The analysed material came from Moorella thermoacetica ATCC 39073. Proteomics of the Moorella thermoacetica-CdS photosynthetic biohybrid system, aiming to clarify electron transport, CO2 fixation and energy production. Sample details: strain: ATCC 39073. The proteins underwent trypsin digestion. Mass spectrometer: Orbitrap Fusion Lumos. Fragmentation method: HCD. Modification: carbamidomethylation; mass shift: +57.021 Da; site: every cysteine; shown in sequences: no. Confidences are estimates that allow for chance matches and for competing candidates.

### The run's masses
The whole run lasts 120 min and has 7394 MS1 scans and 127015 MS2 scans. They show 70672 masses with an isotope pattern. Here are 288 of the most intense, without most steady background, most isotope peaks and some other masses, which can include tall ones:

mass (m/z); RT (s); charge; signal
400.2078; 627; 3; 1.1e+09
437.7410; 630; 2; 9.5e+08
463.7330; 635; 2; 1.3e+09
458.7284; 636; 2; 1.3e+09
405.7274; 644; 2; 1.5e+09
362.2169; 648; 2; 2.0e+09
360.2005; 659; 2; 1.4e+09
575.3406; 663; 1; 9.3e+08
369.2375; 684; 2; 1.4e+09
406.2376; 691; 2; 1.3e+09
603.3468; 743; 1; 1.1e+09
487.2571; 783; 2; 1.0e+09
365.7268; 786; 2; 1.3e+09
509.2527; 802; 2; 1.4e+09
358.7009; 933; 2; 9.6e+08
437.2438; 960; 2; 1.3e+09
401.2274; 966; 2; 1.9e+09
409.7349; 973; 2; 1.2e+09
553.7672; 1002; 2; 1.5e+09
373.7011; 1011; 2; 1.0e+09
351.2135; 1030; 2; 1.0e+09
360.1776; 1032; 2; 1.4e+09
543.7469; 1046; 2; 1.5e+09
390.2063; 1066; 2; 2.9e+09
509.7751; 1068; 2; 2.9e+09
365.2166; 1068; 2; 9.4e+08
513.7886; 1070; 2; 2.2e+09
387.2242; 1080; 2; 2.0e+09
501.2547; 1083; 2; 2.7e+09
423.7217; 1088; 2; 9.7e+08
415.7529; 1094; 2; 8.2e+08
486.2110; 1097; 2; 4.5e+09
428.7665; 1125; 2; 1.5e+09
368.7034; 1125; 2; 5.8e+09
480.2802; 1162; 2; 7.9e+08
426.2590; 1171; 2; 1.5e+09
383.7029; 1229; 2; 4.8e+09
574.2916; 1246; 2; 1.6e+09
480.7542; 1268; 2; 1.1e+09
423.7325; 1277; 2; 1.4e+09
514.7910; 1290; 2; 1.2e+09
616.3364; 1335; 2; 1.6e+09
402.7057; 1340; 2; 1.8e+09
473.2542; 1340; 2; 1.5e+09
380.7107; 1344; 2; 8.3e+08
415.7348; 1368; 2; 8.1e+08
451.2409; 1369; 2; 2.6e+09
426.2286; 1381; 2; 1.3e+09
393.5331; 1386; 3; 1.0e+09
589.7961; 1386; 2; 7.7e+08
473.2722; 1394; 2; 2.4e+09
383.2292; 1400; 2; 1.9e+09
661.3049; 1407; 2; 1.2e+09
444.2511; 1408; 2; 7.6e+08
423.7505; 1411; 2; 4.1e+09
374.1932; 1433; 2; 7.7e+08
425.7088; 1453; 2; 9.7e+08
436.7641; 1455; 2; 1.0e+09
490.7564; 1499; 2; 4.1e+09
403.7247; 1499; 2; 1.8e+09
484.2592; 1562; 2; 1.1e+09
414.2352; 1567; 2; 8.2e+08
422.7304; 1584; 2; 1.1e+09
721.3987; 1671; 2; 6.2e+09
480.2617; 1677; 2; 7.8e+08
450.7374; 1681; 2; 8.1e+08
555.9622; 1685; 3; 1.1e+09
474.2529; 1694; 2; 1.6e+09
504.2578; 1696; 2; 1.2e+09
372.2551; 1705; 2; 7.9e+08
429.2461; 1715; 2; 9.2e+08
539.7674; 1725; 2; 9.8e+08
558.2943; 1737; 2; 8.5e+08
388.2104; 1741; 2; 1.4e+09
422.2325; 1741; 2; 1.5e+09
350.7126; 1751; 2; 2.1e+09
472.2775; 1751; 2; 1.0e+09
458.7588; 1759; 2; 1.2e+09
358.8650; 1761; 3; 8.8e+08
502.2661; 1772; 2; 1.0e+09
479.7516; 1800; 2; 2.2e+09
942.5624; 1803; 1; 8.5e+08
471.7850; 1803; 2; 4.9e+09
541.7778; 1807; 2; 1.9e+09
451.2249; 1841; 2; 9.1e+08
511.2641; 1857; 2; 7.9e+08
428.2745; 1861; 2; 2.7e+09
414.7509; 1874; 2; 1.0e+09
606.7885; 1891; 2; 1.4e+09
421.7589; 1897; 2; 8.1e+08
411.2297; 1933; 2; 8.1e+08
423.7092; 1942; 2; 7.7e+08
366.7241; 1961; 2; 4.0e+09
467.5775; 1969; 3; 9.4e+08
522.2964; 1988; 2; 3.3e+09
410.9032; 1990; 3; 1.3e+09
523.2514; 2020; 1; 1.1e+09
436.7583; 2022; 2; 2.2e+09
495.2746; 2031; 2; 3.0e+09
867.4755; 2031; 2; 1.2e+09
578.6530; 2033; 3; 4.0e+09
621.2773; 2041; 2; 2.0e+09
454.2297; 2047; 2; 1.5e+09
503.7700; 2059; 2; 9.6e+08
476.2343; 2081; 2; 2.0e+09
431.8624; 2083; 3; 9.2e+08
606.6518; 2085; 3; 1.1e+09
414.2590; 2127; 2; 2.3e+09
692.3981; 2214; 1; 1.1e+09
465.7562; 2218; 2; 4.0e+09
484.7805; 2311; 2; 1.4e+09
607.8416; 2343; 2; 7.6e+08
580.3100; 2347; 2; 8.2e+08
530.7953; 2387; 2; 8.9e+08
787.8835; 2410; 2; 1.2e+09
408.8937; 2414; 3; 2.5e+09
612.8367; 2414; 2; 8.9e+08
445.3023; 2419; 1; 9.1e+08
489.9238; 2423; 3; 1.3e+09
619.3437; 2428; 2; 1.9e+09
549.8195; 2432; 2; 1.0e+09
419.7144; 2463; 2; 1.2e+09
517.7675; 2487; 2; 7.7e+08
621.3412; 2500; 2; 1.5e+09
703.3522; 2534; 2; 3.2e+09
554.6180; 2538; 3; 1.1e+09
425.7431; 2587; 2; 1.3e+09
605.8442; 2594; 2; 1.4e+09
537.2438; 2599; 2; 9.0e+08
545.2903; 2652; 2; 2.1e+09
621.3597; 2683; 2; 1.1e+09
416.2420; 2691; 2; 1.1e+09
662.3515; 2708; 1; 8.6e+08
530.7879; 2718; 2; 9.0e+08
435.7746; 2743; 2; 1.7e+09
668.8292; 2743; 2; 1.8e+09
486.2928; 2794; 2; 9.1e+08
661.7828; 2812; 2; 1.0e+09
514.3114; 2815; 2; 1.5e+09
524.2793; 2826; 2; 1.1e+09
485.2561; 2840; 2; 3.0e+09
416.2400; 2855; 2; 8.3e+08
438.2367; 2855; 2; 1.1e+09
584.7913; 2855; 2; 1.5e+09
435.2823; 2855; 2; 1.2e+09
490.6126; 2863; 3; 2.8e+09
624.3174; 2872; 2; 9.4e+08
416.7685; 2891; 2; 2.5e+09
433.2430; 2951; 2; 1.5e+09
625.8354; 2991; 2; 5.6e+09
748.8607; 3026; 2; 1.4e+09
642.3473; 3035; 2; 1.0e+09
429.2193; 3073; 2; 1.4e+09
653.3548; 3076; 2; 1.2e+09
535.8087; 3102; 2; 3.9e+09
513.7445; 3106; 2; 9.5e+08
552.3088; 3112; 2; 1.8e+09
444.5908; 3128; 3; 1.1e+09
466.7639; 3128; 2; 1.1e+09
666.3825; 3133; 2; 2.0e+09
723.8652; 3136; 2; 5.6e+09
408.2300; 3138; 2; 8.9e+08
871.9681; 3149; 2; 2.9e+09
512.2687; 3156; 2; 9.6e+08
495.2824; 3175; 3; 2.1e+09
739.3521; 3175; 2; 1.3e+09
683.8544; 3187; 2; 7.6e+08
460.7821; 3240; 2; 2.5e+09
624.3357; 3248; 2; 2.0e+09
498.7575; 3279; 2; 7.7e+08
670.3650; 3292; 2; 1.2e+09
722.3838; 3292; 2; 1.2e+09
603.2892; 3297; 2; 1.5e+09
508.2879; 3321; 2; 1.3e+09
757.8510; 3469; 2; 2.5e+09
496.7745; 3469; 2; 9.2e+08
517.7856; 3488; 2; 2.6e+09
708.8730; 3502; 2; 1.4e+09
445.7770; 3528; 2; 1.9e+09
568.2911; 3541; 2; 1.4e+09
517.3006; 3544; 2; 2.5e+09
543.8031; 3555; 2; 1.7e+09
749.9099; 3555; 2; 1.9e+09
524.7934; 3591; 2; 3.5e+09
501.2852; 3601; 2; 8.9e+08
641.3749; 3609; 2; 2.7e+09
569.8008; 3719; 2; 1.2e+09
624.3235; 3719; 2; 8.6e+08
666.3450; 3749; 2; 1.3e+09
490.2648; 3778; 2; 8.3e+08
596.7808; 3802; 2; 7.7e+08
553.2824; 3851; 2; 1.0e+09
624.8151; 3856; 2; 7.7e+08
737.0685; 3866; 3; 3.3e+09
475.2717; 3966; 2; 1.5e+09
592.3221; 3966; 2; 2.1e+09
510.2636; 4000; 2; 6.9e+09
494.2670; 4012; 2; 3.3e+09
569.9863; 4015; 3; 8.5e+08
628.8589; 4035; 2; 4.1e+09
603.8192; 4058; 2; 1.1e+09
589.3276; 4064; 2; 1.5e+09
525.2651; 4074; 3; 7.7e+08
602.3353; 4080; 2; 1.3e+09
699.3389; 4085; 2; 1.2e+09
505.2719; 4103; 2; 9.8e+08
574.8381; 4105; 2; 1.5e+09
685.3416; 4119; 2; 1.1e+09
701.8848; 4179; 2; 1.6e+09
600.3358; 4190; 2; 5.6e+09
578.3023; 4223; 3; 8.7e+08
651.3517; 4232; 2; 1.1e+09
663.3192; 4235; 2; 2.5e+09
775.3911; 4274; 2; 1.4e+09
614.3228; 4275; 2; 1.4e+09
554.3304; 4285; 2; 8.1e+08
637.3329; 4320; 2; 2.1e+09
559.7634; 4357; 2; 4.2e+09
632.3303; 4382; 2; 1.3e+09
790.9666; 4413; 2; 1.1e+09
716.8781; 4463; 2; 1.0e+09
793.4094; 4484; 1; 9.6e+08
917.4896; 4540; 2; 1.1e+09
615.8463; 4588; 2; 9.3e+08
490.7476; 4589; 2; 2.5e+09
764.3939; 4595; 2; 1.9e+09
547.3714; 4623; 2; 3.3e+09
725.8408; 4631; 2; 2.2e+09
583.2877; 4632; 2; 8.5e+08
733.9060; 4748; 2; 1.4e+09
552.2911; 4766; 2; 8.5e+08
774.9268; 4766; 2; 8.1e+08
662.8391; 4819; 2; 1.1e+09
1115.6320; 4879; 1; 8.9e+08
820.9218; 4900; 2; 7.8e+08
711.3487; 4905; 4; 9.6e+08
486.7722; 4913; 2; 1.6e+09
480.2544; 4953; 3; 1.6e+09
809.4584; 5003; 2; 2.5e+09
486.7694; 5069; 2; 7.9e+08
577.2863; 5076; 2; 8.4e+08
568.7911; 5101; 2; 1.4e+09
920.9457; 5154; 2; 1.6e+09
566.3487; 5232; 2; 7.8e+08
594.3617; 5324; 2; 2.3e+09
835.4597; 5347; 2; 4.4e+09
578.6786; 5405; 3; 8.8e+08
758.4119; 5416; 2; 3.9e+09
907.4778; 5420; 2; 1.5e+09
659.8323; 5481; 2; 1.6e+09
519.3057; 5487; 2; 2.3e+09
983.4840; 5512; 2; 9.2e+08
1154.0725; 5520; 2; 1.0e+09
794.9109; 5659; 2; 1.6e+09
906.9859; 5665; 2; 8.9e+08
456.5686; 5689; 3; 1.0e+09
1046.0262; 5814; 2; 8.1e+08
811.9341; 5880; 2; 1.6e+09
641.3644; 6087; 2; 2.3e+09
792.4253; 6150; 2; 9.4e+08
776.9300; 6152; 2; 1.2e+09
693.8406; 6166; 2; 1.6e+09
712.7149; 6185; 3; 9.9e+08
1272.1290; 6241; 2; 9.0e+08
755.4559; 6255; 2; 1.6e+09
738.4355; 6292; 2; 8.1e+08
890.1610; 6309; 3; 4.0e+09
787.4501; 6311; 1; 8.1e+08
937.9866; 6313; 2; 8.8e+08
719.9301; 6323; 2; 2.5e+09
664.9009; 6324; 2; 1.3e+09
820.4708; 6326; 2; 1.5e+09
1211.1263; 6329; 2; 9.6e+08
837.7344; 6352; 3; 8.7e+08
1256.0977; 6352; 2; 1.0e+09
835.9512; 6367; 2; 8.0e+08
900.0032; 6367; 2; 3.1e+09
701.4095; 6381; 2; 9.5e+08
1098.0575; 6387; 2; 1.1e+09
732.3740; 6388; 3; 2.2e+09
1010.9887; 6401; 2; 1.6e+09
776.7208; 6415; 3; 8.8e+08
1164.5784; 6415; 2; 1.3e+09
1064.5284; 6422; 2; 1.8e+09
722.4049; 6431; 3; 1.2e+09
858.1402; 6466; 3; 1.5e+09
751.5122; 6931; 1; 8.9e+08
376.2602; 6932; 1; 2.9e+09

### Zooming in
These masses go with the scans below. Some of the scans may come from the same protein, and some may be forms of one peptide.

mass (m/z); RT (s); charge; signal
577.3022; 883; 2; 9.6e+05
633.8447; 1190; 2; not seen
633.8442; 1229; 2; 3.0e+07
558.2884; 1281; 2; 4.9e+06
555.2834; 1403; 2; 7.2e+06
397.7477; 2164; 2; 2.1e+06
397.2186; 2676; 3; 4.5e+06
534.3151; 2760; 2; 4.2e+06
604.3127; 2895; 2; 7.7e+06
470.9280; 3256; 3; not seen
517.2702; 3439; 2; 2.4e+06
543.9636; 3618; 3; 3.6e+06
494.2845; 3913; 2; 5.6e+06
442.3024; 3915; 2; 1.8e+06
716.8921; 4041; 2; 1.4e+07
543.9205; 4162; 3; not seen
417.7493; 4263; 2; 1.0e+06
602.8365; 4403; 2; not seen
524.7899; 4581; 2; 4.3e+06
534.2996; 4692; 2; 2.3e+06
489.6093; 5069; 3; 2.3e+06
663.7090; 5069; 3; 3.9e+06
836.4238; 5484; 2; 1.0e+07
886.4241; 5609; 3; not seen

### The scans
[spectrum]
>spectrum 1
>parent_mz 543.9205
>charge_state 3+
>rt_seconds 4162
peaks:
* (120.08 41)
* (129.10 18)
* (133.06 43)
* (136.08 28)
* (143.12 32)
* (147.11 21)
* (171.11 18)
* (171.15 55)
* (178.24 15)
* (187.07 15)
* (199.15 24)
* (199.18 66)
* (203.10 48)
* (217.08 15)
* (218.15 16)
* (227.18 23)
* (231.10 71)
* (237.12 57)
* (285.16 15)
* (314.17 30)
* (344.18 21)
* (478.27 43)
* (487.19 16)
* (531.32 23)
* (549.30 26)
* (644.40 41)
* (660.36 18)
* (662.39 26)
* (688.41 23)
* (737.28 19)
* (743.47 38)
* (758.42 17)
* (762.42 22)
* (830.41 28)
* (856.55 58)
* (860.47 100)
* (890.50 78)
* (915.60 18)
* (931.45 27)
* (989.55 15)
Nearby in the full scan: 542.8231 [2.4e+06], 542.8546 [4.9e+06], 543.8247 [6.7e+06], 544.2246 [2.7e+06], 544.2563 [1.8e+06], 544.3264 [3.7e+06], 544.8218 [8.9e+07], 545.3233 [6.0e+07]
Top candidate: TYSEAFTGGWHAFR - weak
Source protein: AAA ATPase (Moth_0309, Q2RLP6), if the peptide is right
Explained peaks:
ion	m/z
imm(F)	120.08
imm(Y)	136.08
a2	237.12
y7	830.41
y8	931.45
Probably co-isolated: TELVLEAIAK, 2+, precursor 543.82. Ions: y1 147.11, y2 218.15, b2 231.10, b3 344.18, y5 531.32, y6 644.40, y7 743.47, y8 856.55

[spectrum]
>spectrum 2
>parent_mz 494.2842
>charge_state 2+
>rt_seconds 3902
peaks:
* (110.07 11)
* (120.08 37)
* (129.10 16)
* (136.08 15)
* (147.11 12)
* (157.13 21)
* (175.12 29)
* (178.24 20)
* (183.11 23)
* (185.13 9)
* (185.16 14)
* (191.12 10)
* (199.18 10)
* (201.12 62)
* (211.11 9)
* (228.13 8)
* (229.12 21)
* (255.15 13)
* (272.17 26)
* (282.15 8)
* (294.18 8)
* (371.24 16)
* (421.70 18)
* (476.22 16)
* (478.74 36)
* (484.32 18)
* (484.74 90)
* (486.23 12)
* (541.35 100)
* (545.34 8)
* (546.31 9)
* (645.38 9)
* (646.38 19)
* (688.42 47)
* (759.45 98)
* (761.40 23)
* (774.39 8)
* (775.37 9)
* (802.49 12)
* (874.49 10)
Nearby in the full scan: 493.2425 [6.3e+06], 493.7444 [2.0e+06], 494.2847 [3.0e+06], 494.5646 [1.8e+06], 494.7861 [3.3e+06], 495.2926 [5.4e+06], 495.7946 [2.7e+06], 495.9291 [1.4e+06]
Top candidate: EVAFGLVPR - very strong
Source protein: Single-stranded-DNA-specific exonuclease RecJ (Moth_1681, Q2RHV6)
Explained peaks:
ion	m/z
imm(F)	120.08
y1	175.12
a2	201.12
b2-H2O	211.11
b2	229.12
y2-NH3	255.15
y2	272.17
b3-H2O	282.15
y3	371.24
y4	484.32
b5-H2O	486.23
y5	541.35
y6	688.42
y7	759.45

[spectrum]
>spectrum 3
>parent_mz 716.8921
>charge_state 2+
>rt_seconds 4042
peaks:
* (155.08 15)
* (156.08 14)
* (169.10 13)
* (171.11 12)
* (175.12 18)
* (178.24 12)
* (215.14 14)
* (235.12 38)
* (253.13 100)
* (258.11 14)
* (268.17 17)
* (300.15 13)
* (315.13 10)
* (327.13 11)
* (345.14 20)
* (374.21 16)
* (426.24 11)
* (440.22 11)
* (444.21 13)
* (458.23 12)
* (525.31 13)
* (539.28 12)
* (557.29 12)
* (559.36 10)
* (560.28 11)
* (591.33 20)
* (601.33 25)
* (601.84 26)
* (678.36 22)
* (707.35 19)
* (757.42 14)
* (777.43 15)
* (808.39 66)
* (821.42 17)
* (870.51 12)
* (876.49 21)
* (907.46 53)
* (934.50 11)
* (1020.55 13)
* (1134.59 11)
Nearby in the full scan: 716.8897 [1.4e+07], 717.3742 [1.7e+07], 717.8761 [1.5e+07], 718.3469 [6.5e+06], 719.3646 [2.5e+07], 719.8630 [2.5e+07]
Top candidate: VSAGEIVVSPAGIPH - very strong
Source protein: Cupin region (Moth_1897, Q2RH92)
Explained peaks:
ion	m/z
y1	156.08
b2-H2O	169.10
y2-H2O	235.12
y2	253.13
int AGE	258.11
int GIP	268.17
int GEI	300.15
int SAGE	345.14
b5	444.21
b6-H2O	539.28
b6	557.29
y6	591.33
y7	678.36
y8	777.43
y9	876.49

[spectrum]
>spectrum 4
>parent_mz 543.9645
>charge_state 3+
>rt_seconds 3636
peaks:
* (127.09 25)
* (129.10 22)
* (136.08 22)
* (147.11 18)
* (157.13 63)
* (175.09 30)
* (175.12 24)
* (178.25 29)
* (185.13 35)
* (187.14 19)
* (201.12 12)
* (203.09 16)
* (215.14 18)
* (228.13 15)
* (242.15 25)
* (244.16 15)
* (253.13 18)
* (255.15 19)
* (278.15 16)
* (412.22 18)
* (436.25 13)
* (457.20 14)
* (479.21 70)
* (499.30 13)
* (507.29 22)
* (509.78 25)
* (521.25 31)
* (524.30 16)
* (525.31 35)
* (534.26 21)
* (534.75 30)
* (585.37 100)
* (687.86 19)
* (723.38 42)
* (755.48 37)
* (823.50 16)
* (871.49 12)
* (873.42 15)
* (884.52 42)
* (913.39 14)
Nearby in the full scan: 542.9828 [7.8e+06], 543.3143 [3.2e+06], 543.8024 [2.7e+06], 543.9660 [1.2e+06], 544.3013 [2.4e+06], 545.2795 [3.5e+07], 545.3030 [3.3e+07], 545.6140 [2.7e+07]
Top candidate: ALAANAGTHFSVLVMK - moderate
Source protein: Cupin region (Moth_1897, Q2RH92), if the peptide is right
Explained peaks:
ion	m/z
y1-H2O	129.10
y1	147.11
a2	157.13
b2	185.13
y2	278.15
y13^2+	687.86
y14^2+	723.38

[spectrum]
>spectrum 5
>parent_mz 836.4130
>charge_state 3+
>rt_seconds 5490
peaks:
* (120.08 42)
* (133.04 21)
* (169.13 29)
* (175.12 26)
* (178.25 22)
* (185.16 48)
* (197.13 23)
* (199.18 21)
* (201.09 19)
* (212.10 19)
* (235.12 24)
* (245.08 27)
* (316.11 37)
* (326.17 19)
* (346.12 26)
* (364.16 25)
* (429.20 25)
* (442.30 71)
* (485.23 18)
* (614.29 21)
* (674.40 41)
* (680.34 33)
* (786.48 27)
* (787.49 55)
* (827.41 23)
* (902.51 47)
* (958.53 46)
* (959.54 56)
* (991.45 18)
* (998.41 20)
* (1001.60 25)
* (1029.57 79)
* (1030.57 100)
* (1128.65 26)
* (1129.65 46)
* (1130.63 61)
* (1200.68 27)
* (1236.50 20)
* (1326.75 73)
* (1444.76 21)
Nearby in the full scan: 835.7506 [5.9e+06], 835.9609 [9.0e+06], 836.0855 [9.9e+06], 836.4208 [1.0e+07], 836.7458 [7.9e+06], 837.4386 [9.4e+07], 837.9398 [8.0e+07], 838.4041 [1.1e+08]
Top candidate: no reliable match
Several fragments fit a peptide of similar m/z: QGCPVEVDIPAFIAR, 2+, precursor 836.42. Ions: y1 175.12, b3 346.12, y6 674.40, y7 787.49, y8 902.51, y12 1326.75

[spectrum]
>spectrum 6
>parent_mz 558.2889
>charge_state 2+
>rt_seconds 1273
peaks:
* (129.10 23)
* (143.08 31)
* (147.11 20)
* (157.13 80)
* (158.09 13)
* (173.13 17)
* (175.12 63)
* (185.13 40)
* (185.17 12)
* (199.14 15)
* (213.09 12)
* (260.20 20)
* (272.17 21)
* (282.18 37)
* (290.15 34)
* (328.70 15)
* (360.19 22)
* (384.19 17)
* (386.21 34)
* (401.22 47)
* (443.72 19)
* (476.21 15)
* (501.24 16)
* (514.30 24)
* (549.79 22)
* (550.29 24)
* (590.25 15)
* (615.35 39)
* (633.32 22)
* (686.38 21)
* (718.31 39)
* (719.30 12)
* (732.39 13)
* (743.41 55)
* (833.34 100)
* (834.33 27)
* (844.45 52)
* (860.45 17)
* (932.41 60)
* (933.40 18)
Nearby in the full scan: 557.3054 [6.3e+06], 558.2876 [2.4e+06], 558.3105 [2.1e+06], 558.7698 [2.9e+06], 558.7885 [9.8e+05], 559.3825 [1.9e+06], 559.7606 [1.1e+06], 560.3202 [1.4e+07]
Top candidate: AAETGATLPER - very strong
Source protein: Single-stranded-DNA-specific exonuclease RecJ (Moth_1681, Q2RHV6)
Explained peaks:
ion	m/z
b2	143.08
y1-NH3	158.09
y1	175.12
y3-NH3	384.19
y3	401.22
b6	501.24
y4	514.30
y5	615.35
y6	686.38
y7	743.41
y8	844.45
Probably co-isolated: AIVDGANADDR, 2+, precursor 558.77. Ions: b2 185.13, y2 290.15, y4 476.21, y5 590.25, y7 718.31, y8 833.34, y9 932.41

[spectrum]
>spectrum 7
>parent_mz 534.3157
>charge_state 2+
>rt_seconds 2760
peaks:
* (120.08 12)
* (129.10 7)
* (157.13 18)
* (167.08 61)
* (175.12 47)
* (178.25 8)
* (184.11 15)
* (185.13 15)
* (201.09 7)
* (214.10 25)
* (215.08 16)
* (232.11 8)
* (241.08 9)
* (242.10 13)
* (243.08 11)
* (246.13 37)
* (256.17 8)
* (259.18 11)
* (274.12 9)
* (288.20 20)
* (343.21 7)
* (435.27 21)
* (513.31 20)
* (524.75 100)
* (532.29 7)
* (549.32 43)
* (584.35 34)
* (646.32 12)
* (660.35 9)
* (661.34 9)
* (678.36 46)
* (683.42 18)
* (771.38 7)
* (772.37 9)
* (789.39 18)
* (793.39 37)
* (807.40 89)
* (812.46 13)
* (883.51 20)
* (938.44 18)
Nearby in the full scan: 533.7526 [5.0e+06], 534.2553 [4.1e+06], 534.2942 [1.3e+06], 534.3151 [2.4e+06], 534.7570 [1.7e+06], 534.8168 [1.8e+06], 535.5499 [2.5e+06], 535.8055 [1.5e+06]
Top candidate: ALAEVAGLPAR - very strong
Source protein: Single-stranded-DNA-specific exonuclease RecJ (Moth_1681, Q2RHV6)
Explained peaks:
ion	m/z
a2	157.13
y1	175.12
b2	185.13
b3	256.17
y3	343.21
y5	513.31
y6	584.35
y7	683.42
y8	812.46
y9	883.51
Probably co-isolated: QMEENFLR, 2+, precursor 533.75. Ions: y2 288.20, y3 435.27, y4 549.32, y5 678.36, y6 807.40, y7 938.44

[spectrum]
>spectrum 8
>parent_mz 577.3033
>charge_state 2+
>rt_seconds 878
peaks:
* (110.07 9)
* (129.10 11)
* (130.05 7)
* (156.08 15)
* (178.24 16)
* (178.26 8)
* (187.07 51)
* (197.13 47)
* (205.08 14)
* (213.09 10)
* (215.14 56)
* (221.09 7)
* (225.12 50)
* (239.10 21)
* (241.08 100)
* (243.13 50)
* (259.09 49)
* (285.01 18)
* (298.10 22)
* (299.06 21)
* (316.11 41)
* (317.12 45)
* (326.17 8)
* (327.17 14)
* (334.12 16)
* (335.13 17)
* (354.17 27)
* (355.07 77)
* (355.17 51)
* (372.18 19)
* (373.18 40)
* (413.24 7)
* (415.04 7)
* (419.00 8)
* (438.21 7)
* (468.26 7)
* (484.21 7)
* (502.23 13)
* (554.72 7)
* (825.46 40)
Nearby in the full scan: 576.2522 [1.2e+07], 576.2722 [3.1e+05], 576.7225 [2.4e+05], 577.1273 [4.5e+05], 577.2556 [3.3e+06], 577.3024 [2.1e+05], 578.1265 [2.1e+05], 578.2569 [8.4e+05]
Top candidate: AEQPQQVTPR - very weak
Source protein: Cupin region (Moth_1897, Q2RH92), if the peptide is right
Explained peaks:
ion	m/z
y7^2+	413.24
y8-H2O^2+	468.26
y7	825.46

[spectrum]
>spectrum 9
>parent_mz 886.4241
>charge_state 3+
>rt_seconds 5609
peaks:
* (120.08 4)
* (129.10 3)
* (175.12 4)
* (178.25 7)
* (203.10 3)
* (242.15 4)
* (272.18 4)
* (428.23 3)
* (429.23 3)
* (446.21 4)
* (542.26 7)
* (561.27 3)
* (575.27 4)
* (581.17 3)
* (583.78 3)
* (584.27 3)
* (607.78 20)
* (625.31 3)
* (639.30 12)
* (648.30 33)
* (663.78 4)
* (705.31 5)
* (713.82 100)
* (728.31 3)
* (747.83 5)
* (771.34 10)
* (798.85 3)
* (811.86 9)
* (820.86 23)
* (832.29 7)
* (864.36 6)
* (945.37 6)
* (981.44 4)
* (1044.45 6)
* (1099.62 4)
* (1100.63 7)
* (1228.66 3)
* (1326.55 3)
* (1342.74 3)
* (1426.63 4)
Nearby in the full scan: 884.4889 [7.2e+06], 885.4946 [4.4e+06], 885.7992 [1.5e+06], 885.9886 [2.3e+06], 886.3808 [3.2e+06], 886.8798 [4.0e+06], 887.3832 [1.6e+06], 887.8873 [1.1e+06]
Top candidate: none found

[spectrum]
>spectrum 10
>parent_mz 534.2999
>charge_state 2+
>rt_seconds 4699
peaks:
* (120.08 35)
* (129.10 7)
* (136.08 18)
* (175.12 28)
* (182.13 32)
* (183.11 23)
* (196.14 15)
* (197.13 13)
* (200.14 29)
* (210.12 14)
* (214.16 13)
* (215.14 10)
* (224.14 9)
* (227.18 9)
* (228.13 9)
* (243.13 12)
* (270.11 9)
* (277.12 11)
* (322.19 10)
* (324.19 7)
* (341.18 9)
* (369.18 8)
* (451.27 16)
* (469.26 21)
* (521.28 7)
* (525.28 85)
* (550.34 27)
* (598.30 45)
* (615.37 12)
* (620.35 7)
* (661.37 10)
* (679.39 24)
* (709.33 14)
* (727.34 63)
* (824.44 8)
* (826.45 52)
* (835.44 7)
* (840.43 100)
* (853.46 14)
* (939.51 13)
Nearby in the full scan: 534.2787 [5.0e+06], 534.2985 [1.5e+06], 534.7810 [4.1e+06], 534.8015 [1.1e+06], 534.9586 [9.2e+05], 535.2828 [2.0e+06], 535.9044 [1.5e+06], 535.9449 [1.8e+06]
Top candidate: QLFEVYLR - very strong
Source protein: AAA ATPase (Moth_0309, Q2RLP6)
Explained peaks:
ion	m/z
imm(F)	120.08
imm(Y)	136.08
y1	175.12
a2	214.16
b2-H2O	224.14
y3	451.27
y4	550.34
y5-H2O	661.37
y6	826.45
Probably co-isolated: QVLEEFFR, 2+, precursor 534.28. Ions: b2 228.13, y2 322.19, y3 469.26, y4 598.30, y5 727.34, y6 840.43

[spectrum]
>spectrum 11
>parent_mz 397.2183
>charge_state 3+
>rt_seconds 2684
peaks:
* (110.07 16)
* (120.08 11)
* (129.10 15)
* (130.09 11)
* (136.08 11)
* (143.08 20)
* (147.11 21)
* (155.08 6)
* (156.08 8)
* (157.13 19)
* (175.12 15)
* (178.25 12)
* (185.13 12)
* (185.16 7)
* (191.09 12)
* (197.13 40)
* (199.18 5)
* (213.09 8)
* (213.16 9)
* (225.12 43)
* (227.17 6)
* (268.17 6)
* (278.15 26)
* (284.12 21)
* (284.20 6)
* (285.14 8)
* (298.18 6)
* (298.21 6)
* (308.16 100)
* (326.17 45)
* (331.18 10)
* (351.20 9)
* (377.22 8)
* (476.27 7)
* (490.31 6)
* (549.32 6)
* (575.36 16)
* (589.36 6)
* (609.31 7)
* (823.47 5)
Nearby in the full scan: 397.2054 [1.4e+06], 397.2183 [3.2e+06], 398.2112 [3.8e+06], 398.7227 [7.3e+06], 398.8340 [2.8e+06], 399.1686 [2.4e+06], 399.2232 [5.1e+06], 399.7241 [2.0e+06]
Top candidate: AGTHFSVLVMK - very strong
Source protein: Cupin region (Moth_1897, Q2RH92)
Explained peaks:
ion	m/z
imm(H)	110.07
imm(F)	120.08
y1-H2O	129.10
y1-NH3	130.09
y1	147.11
y2	278.15
y3	377.22
y4	490.31
y7	823.47

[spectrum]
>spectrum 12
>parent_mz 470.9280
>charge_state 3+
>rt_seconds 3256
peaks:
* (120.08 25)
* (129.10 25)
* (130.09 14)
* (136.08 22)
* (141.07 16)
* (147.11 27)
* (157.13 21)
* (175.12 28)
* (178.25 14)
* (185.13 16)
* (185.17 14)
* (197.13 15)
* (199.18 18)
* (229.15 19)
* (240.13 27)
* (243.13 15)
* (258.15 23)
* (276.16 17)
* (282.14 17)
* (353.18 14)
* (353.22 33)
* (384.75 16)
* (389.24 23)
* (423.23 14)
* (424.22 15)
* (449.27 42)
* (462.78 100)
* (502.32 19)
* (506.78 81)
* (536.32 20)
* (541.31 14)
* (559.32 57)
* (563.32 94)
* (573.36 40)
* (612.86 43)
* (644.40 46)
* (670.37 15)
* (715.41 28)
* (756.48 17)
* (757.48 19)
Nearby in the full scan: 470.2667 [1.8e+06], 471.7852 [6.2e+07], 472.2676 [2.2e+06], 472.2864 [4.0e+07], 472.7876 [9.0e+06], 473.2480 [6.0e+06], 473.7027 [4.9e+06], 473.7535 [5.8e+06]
Top candidate: ADVLDEALVRPGR - very strong
Source protein: AAA ATPase (Moth_0309, Q2RLP6)
Explained peaks:
ion	m/z
y1	175.12
a3	258.15
y7^2+	384.75
y8^2+	449.27
y9^2+	506.78
y10^2+	563.32
y11^2+	612.86
y12^2+	670.37
Probably co-isolated: QGLAAILEK, 2+, precursor 471.79. Ions: y1 147.11, y2 276.16, y3 389.24, y4 502.32, y5 573.36, y6 644.40, y7 757.48

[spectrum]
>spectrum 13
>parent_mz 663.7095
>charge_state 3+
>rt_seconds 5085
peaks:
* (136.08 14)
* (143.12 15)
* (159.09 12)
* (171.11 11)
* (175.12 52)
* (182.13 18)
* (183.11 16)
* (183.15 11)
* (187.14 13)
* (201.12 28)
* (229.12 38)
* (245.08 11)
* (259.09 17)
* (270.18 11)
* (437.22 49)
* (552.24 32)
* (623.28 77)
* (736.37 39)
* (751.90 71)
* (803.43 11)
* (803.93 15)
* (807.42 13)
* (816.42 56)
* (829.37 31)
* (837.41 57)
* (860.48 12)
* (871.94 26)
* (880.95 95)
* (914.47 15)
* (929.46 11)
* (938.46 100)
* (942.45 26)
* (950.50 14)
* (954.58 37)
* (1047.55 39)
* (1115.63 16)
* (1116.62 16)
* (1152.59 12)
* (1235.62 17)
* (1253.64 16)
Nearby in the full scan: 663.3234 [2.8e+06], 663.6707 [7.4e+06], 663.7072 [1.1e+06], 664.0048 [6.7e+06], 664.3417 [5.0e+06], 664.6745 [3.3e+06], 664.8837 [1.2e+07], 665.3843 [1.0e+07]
Top candidate: GLVLAAEGWHPGVTGIIAAR at M+1 - weak
Source protein: Single-stranded-DNA-specific exonuclease RecJ (Moth_1681, Q2RHV6), if the peptide is right
Explained peaks:
ion	m/z
a2	143.12
imm(W)	159.09
b2	171.11
y1	175.12
b3	270.18
y16^2+	803.43
y16^2+ 13C	803.93
y10	954.58

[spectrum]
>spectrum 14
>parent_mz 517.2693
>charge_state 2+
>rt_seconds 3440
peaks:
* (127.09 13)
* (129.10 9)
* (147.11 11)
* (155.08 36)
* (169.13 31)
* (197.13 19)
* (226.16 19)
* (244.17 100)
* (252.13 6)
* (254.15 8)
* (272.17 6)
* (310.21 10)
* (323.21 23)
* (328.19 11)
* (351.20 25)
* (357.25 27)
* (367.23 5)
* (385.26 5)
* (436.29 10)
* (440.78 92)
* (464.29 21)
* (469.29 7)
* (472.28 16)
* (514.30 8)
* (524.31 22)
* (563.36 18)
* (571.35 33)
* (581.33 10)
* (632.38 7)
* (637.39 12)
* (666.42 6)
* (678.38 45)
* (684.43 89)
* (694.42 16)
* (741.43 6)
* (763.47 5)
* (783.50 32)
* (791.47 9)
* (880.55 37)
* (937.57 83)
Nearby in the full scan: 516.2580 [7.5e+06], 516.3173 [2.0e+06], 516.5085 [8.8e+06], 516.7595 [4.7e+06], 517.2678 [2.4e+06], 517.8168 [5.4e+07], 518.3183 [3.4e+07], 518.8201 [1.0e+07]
Top candidate: EYNLELPR - strong
Source protein: AAA ATPase (Moth_0309, Q2RLP6)
Explained peaks:
ion	m/z
y2	272.17
y3	385.26
y4	514.30
y6	741.43

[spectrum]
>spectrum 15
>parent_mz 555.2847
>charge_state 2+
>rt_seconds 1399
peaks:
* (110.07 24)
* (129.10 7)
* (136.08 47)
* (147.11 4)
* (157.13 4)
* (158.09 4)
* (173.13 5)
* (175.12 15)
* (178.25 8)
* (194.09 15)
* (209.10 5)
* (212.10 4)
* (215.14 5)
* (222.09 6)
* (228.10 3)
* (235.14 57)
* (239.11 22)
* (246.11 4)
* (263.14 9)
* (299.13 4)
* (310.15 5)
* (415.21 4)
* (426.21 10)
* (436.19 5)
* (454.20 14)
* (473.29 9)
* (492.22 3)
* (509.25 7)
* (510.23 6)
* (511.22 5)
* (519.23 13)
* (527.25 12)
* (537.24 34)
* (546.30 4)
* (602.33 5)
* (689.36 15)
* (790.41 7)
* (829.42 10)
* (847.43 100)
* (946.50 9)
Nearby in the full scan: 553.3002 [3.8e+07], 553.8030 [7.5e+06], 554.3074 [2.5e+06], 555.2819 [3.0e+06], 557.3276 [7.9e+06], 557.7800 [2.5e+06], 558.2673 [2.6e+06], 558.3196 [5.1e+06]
Top candidate: YVGTSEANLR - very strong
Source protein: AAA ATPase (Moth_0309, Q2RLP6)
Explained peaks:
ion	m/z
imm(Y)	136.08
y1-NH3	158.09
y1	175.12
int GTS-H2O	228.10
a2	235.14
int GTS	246.11
b2	263.14
y8-H2O^2+	415.21
y4	473.29
y5	602.33
y6	689.36
y7	790.41
y8-H2O	829.42
y8	847.43
y9	946.50

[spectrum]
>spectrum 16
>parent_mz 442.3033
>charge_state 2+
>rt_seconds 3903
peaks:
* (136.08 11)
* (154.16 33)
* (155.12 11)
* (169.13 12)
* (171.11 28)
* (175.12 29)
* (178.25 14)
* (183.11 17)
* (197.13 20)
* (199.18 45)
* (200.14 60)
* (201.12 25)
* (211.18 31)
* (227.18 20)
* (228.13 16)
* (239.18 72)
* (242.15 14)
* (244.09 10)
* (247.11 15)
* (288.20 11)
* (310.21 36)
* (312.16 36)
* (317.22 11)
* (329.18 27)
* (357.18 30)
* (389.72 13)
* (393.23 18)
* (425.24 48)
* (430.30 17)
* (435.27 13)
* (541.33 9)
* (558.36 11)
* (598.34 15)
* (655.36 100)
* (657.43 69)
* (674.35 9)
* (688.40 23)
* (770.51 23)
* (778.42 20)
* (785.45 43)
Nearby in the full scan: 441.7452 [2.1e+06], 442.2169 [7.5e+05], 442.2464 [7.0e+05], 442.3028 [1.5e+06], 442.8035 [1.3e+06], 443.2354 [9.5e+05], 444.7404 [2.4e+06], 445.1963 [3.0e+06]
Top candidate: LLVQLGLK - very strong
Source protein: Single-stranded-DNA-specific exonuclease RecJ (Moth_1681, Q2RHV6)
Explained peaks:
ion	m/z
a2	199.18
b2	227.18
y3	317.22
y4	430.30
y5-NH3	541.33
y5	558.36
y6	657.43
y7	770.51

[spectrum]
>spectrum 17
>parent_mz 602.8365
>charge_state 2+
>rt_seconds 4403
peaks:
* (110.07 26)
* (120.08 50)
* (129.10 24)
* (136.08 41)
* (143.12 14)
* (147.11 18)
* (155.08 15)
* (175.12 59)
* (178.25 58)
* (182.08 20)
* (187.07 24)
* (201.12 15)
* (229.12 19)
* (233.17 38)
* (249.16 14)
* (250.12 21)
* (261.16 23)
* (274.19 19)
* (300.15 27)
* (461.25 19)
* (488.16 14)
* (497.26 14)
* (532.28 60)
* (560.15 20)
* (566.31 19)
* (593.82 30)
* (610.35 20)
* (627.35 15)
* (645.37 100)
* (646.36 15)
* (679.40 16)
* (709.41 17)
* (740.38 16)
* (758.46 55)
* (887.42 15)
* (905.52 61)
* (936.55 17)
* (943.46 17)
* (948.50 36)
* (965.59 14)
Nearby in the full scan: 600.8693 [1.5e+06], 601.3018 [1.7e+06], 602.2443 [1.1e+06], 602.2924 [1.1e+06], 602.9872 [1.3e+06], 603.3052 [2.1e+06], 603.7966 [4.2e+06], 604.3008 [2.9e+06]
Top candidate: EGIFIIAATNR - very strong
Source protein: AAA ATPase (Moth_0309, Q2RLP6)
Explained peaks:
ion	m/z
imm(F)	120.08
y1	175.12
b2	187.07
int IF-CO	233.17
int IF	261.16
b3	300.15
y4	461.25
y5	532.28
y6	645.37
y7	758.46
y8	905.52

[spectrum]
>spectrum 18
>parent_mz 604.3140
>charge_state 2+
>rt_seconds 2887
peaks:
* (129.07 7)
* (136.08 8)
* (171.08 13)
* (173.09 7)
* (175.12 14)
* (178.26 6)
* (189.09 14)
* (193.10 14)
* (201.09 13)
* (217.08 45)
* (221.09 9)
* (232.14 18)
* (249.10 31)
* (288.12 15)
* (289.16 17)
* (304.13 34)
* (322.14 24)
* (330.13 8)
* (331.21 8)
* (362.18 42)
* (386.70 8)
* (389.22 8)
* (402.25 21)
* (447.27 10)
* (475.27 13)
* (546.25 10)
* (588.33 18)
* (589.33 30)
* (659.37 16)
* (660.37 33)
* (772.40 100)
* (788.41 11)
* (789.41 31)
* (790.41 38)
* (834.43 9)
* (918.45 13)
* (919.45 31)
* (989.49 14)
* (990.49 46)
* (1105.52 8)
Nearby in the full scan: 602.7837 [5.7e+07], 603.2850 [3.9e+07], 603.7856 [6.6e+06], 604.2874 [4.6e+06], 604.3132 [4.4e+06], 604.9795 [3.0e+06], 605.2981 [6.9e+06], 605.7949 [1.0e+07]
Top candidate: SYLLSFGGHAR - very weak / GYTIPASIDNR at M+1 - very weak
The fragments do not clearly separate these candidates.
Source protein: Single-stranded-DNA-specific exonuclease RecJ (Moth_1681, Q2RHV6), if the peptide is right
Explained peaks (best match):
ion	m/z
imm(Y)	136.08
y1	175.12
Probably co-isolated: TDAEEAWAVGR, 2+, precursor 602.78. Ions: b2 217.08, y2 232.14, b3 288.12, y3 331.21, y4 402.25, y5 588.33, y6 659.37, y7 788.41

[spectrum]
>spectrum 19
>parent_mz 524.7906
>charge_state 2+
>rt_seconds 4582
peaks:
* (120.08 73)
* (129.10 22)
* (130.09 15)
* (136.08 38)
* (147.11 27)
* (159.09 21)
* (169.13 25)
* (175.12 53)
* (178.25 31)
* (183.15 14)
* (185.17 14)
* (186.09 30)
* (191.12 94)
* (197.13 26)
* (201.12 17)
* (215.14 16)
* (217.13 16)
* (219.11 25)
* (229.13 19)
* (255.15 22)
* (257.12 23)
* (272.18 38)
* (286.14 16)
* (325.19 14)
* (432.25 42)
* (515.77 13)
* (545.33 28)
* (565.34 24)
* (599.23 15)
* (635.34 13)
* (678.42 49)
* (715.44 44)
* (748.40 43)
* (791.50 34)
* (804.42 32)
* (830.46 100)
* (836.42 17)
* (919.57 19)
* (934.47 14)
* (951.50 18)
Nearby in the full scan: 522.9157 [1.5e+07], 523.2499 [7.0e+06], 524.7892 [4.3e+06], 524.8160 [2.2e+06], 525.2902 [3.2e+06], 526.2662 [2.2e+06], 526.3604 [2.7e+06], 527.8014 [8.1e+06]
Top candidate: AFDGLIGLDK - strong
Source protein: AAA ATPase (Moth_0309, Q2RLP6)
Explained peaks:
ion	m/z
imm(F)	120.08
y1-H2O	129.10
y1-NH3	130.09
y1	147.11
a2	191.12
b2	219.11
int DGL	286.14
y4	432.25
y5	545.33
y7	715.44
y8	830.46

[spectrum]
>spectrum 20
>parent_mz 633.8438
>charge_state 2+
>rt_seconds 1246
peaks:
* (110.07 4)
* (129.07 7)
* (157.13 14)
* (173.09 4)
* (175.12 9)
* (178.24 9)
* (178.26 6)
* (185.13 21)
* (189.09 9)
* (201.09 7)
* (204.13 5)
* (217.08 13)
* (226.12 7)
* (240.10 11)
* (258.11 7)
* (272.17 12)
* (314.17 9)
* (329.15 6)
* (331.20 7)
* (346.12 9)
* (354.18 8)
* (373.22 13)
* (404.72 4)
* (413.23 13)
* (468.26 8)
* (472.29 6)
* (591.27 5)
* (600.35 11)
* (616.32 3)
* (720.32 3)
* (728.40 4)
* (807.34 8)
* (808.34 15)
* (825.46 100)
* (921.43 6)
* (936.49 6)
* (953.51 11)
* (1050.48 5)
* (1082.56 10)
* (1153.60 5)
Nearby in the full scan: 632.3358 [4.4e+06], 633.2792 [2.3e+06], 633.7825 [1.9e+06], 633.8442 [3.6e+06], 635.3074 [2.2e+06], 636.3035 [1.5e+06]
Top candidate: IAEQPQQVTPR - very strong
Source protein: Cupin region (Moth_1897, Q2RH92)
Explained peaks:
ion	m/z
a2	157.13
int AE-CO	173.09
y1	175.12
b2	185.13
int AE	201.09
int QP	226.12
int EQ-H2O	240.10
int EQ	258.11
y2	272.17
b3	314.17
int AEQ	329.15
int QPQ	354.18
y3	373.22
y7-NH3^2+	404.72
y7^2+	413.23
y8-H2O^2+	468.26
y4	472.29
y5	600.35
y6	728.40
y7	825.46
y8-NH3	936.49
y8	953.51
y9	1082.56
y10	1153.60

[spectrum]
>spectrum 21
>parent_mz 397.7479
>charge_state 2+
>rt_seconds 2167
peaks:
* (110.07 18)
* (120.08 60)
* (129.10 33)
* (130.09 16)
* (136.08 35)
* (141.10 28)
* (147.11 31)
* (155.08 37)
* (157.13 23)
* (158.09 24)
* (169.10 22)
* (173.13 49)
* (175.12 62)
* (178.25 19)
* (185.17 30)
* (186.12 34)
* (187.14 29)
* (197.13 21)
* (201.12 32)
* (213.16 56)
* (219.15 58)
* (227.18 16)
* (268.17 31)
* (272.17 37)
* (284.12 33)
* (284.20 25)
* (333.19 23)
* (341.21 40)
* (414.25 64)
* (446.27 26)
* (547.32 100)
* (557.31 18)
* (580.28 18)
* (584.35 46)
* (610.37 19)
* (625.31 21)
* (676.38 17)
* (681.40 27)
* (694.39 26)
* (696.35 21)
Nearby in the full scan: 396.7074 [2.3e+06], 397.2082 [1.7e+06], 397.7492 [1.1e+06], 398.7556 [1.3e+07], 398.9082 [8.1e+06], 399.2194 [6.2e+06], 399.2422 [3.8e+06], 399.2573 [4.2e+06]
Top candidate: IPGLPAAR - very strong
Source protein: Single-stranded-DNA-specific exonuclease RecJ (Moth_1681, Q2RHV6)
Explained peaks:
ion	m/z
y1-NH3	158.09
y1	175.12
b3	268.17
y7^2+	341.21
y4	414.25
y6	584.35
y7	681.40

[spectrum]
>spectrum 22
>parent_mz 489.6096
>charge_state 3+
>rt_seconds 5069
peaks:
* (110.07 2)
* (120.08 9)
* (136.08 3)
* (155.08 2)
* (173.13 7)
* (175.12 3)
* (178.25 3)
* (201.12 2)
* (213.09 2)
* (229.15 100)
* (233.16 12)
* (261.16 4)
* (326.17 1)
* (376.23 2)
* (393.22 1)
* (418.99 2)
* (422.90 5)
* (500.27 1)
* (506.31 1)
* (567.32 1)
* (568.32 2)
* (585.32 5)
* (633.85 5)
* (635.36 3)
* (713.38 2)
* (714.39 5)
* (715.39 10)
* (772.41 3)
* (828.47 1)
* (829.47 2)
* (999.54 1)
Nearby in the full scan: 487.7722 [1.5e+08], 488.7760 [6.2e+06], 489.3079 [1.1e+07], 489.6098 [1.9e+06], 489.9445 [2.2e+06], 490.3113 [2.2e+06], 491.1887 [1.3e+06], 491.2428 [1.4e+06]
Top candidate: SLPGINLHEIFAR - very strong
Source protein: Single-stranded-DNA-specific exonuclease RecJ (Moth_1681, Q2RHV6)
Explained peaks:
ion	m/z
imm(H)	110.07
imm(F)	120.08
a2	173.13
y1	175.12
b2	201.12
y3	393.22
y11^3+	422.90
y8^2+	500.27
y4	506.31
y10^2+	585.32
y11^2+	633.85
y5	635.36
y6	772.41
y8	999.54

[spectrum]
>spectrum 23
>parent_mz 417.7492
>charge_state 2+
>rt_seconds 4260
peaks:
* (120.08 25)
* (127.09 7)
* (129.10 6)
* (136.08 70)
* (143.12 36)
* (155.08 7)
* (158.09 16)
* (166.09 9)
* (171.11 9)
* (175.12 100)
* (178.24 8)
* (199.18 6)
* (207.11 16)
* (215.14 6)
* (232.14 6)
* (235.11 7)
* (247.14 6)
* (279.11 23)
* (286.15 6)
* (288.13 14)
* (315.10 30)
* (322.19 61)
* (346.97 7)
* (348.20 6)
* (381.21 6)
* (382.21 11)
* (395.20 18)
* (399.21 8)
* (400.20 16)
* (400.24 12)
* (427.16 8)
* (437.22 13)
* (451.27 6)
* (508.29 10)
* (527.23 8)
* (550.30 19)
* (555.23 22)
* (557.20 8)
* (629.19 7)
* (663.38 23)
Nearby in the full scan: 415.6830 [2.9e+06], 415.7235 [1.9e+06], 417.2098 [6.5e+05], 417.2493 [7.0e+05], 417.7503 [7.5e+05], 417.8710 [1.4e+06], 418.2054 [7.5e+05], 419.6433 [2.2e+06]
Top candidate: GIILDFR at M+1 - very strong
Source protein: AAA ATPase (Moth_0309, Q2RLP6)
Explained peaks:
ion	m/z
imm(F)	120.08
a2	143.12
y1-NH3	158.09
b2	171.11
y1	175.12
y2	322.19
y3	437.22
y4	550.30
y5	663.38

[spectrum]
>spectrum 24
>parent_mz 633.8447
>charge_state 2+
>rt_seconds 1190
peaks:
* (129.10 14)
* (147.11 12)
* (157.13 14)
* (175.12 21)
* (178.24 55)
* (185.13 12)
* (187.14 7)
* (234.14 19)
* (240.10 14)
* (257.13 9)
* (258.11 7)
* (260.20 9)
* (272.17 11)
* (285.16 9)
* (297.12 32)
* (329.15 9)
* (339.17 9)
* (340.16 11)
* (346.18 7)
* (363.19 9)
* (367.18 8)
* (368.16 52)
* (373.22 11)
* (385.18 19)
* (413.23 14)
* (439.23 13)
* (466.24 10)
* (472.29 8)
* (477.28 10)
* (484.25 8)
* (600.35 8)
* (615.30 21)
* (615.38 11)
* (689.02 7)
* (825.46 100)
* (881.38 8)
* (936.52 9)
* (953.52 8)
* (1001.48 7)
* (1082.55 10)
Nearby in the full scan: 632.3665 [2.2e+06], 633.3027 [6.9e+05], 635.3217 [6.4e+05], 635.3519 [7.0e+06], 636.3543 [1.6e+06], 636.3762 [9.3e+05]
Same precursor as scan 20. The peaks in common include scan 20's y2, y3, y4, y5, y7, y7^2+, y8 and y9.
Top candidate: IAEQPQQVTPR - very strong
Source protein: Cupin region (Moth_1897, Q2RH92)
Explained peaks:
ion	m/z
a2	157.13
y1	175.12
b2	185.13
y2	272.17
y3	373.22
y7^2+	413.23
y4	472.29
y5	600.35
y7	825.46
y8	953.52
y9	1082.55

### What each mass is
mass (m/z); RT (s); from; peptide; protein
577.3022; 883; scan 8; AEQPQQVTPR (only a guess); Cupin region (Q2RH92), if the peptide is right
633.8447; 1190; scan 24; IAEQPQQVTPR; Cupin region (Q2RH92)
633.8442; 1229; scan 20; IAEQPQQVTPR; Cupin region (Q2RH92)
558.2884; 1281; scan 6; AAETGATLPER; Single-stranded-DNA-specific exonuclease RecJ (Q2RHV6)
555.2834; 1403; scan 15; YVGTSEANLR; AAA ATPase (Q2RLP6)
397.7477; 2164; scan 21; IPGLPAAR; Single-stranded-DNA-specific exonuclease RecJ (Q2RHV6)
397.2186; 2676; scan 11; AGTHFSVLVMK; Cupin region (Q2RH92)
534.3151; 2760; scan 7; ALAEVAGLPAR; Single-stranded-DNA-specific exonuclease RecJ (Q2RHV6)
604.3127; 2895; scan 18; SYLLSFGGHAR (only a guess); Single-stranded-DNA-specific exonuclease RecJ (Q2RHV6), if the peptide is right
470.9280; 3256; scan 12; ADVLDEALVRPGR; AAA ATPase (Q2RLP6)
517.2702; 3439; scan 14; EYNLELPR; AAA ATPase (Q2RLP6)
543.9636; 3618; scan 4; ALAANAGTHFSVLVMK (uncertain); Cupin region (Q2RH92), if the peptide is right
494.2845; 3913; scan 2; EVAFGLVPR; Single-stranded-DNA-specific exonuclease RecJ (Q2RHV6)
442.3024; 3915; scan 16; LLVQLGLK; Single-stranded-DNA-specific exonuclease RecJ (Q2RHV6)
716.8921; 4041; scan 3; VSAGEIVVSPAGIPH; Cupin region (Q2RH92)
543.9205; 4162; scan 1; TYSEAFTGGWHAFR (uncertain); AAA ATPase (Q2RLP6), if the peptide is right
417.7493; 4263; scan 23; GIILDFR at M+1; AAA ATPase (Q2RLP6)
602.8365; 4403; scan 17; EGIFIIAATNR; AAA ATPase (Q2RLP6)
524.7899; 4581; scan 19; AFDGLIGLDK; AAA ATPase (Q2RLP6)
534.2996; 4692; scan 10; QLFEVYLR; AAA ATPase (Q2RLP6)
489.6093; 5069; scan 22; SLPGINLHEIFAR; Single-stranded-DNA-specific exonuclease RecJ (Q2RHV6)
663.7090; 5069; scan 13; GLVLAAEGWHPGVTGIIAAR at M+1 (uncertain); Single-stranded-DNA-specific exonuclease RecJ (Q2RHV6), if the peptide is right
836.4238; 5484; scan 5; unknown; -
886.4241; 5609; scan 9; unknown; -

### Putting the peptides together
- Scans 2, 6, 7, 16, 21 and 22: 6 peptides of Single-stranded-DNA-specific exonuclease RecJ (Moth_1681, Q2RHV6). These scans cover residues 54-61, 236-243, 255-265, 271-279, 387-399 and 557-567 of its 911 residues. Scans 13 and 18 may belong here too.
- Scans 3, 11, 20 and 24: 3 peptides of Cupin region (Moth_1897, Q2RH92). These scans cover residues 6-16, 71-85 and 91-101 of its 110 residues. Scans 4 and 8 may belong here too.
- Scans 10, 12, 14, 15, 17, 19 and 23: 7 peptides of AAA ATPase (Moth_0309, Q2RLP6). These scans cover residues 6-12, 170-179, 200-207, 246-255, 308-331 and 348-355 of its 415 residues. Scan 1 may belong here too.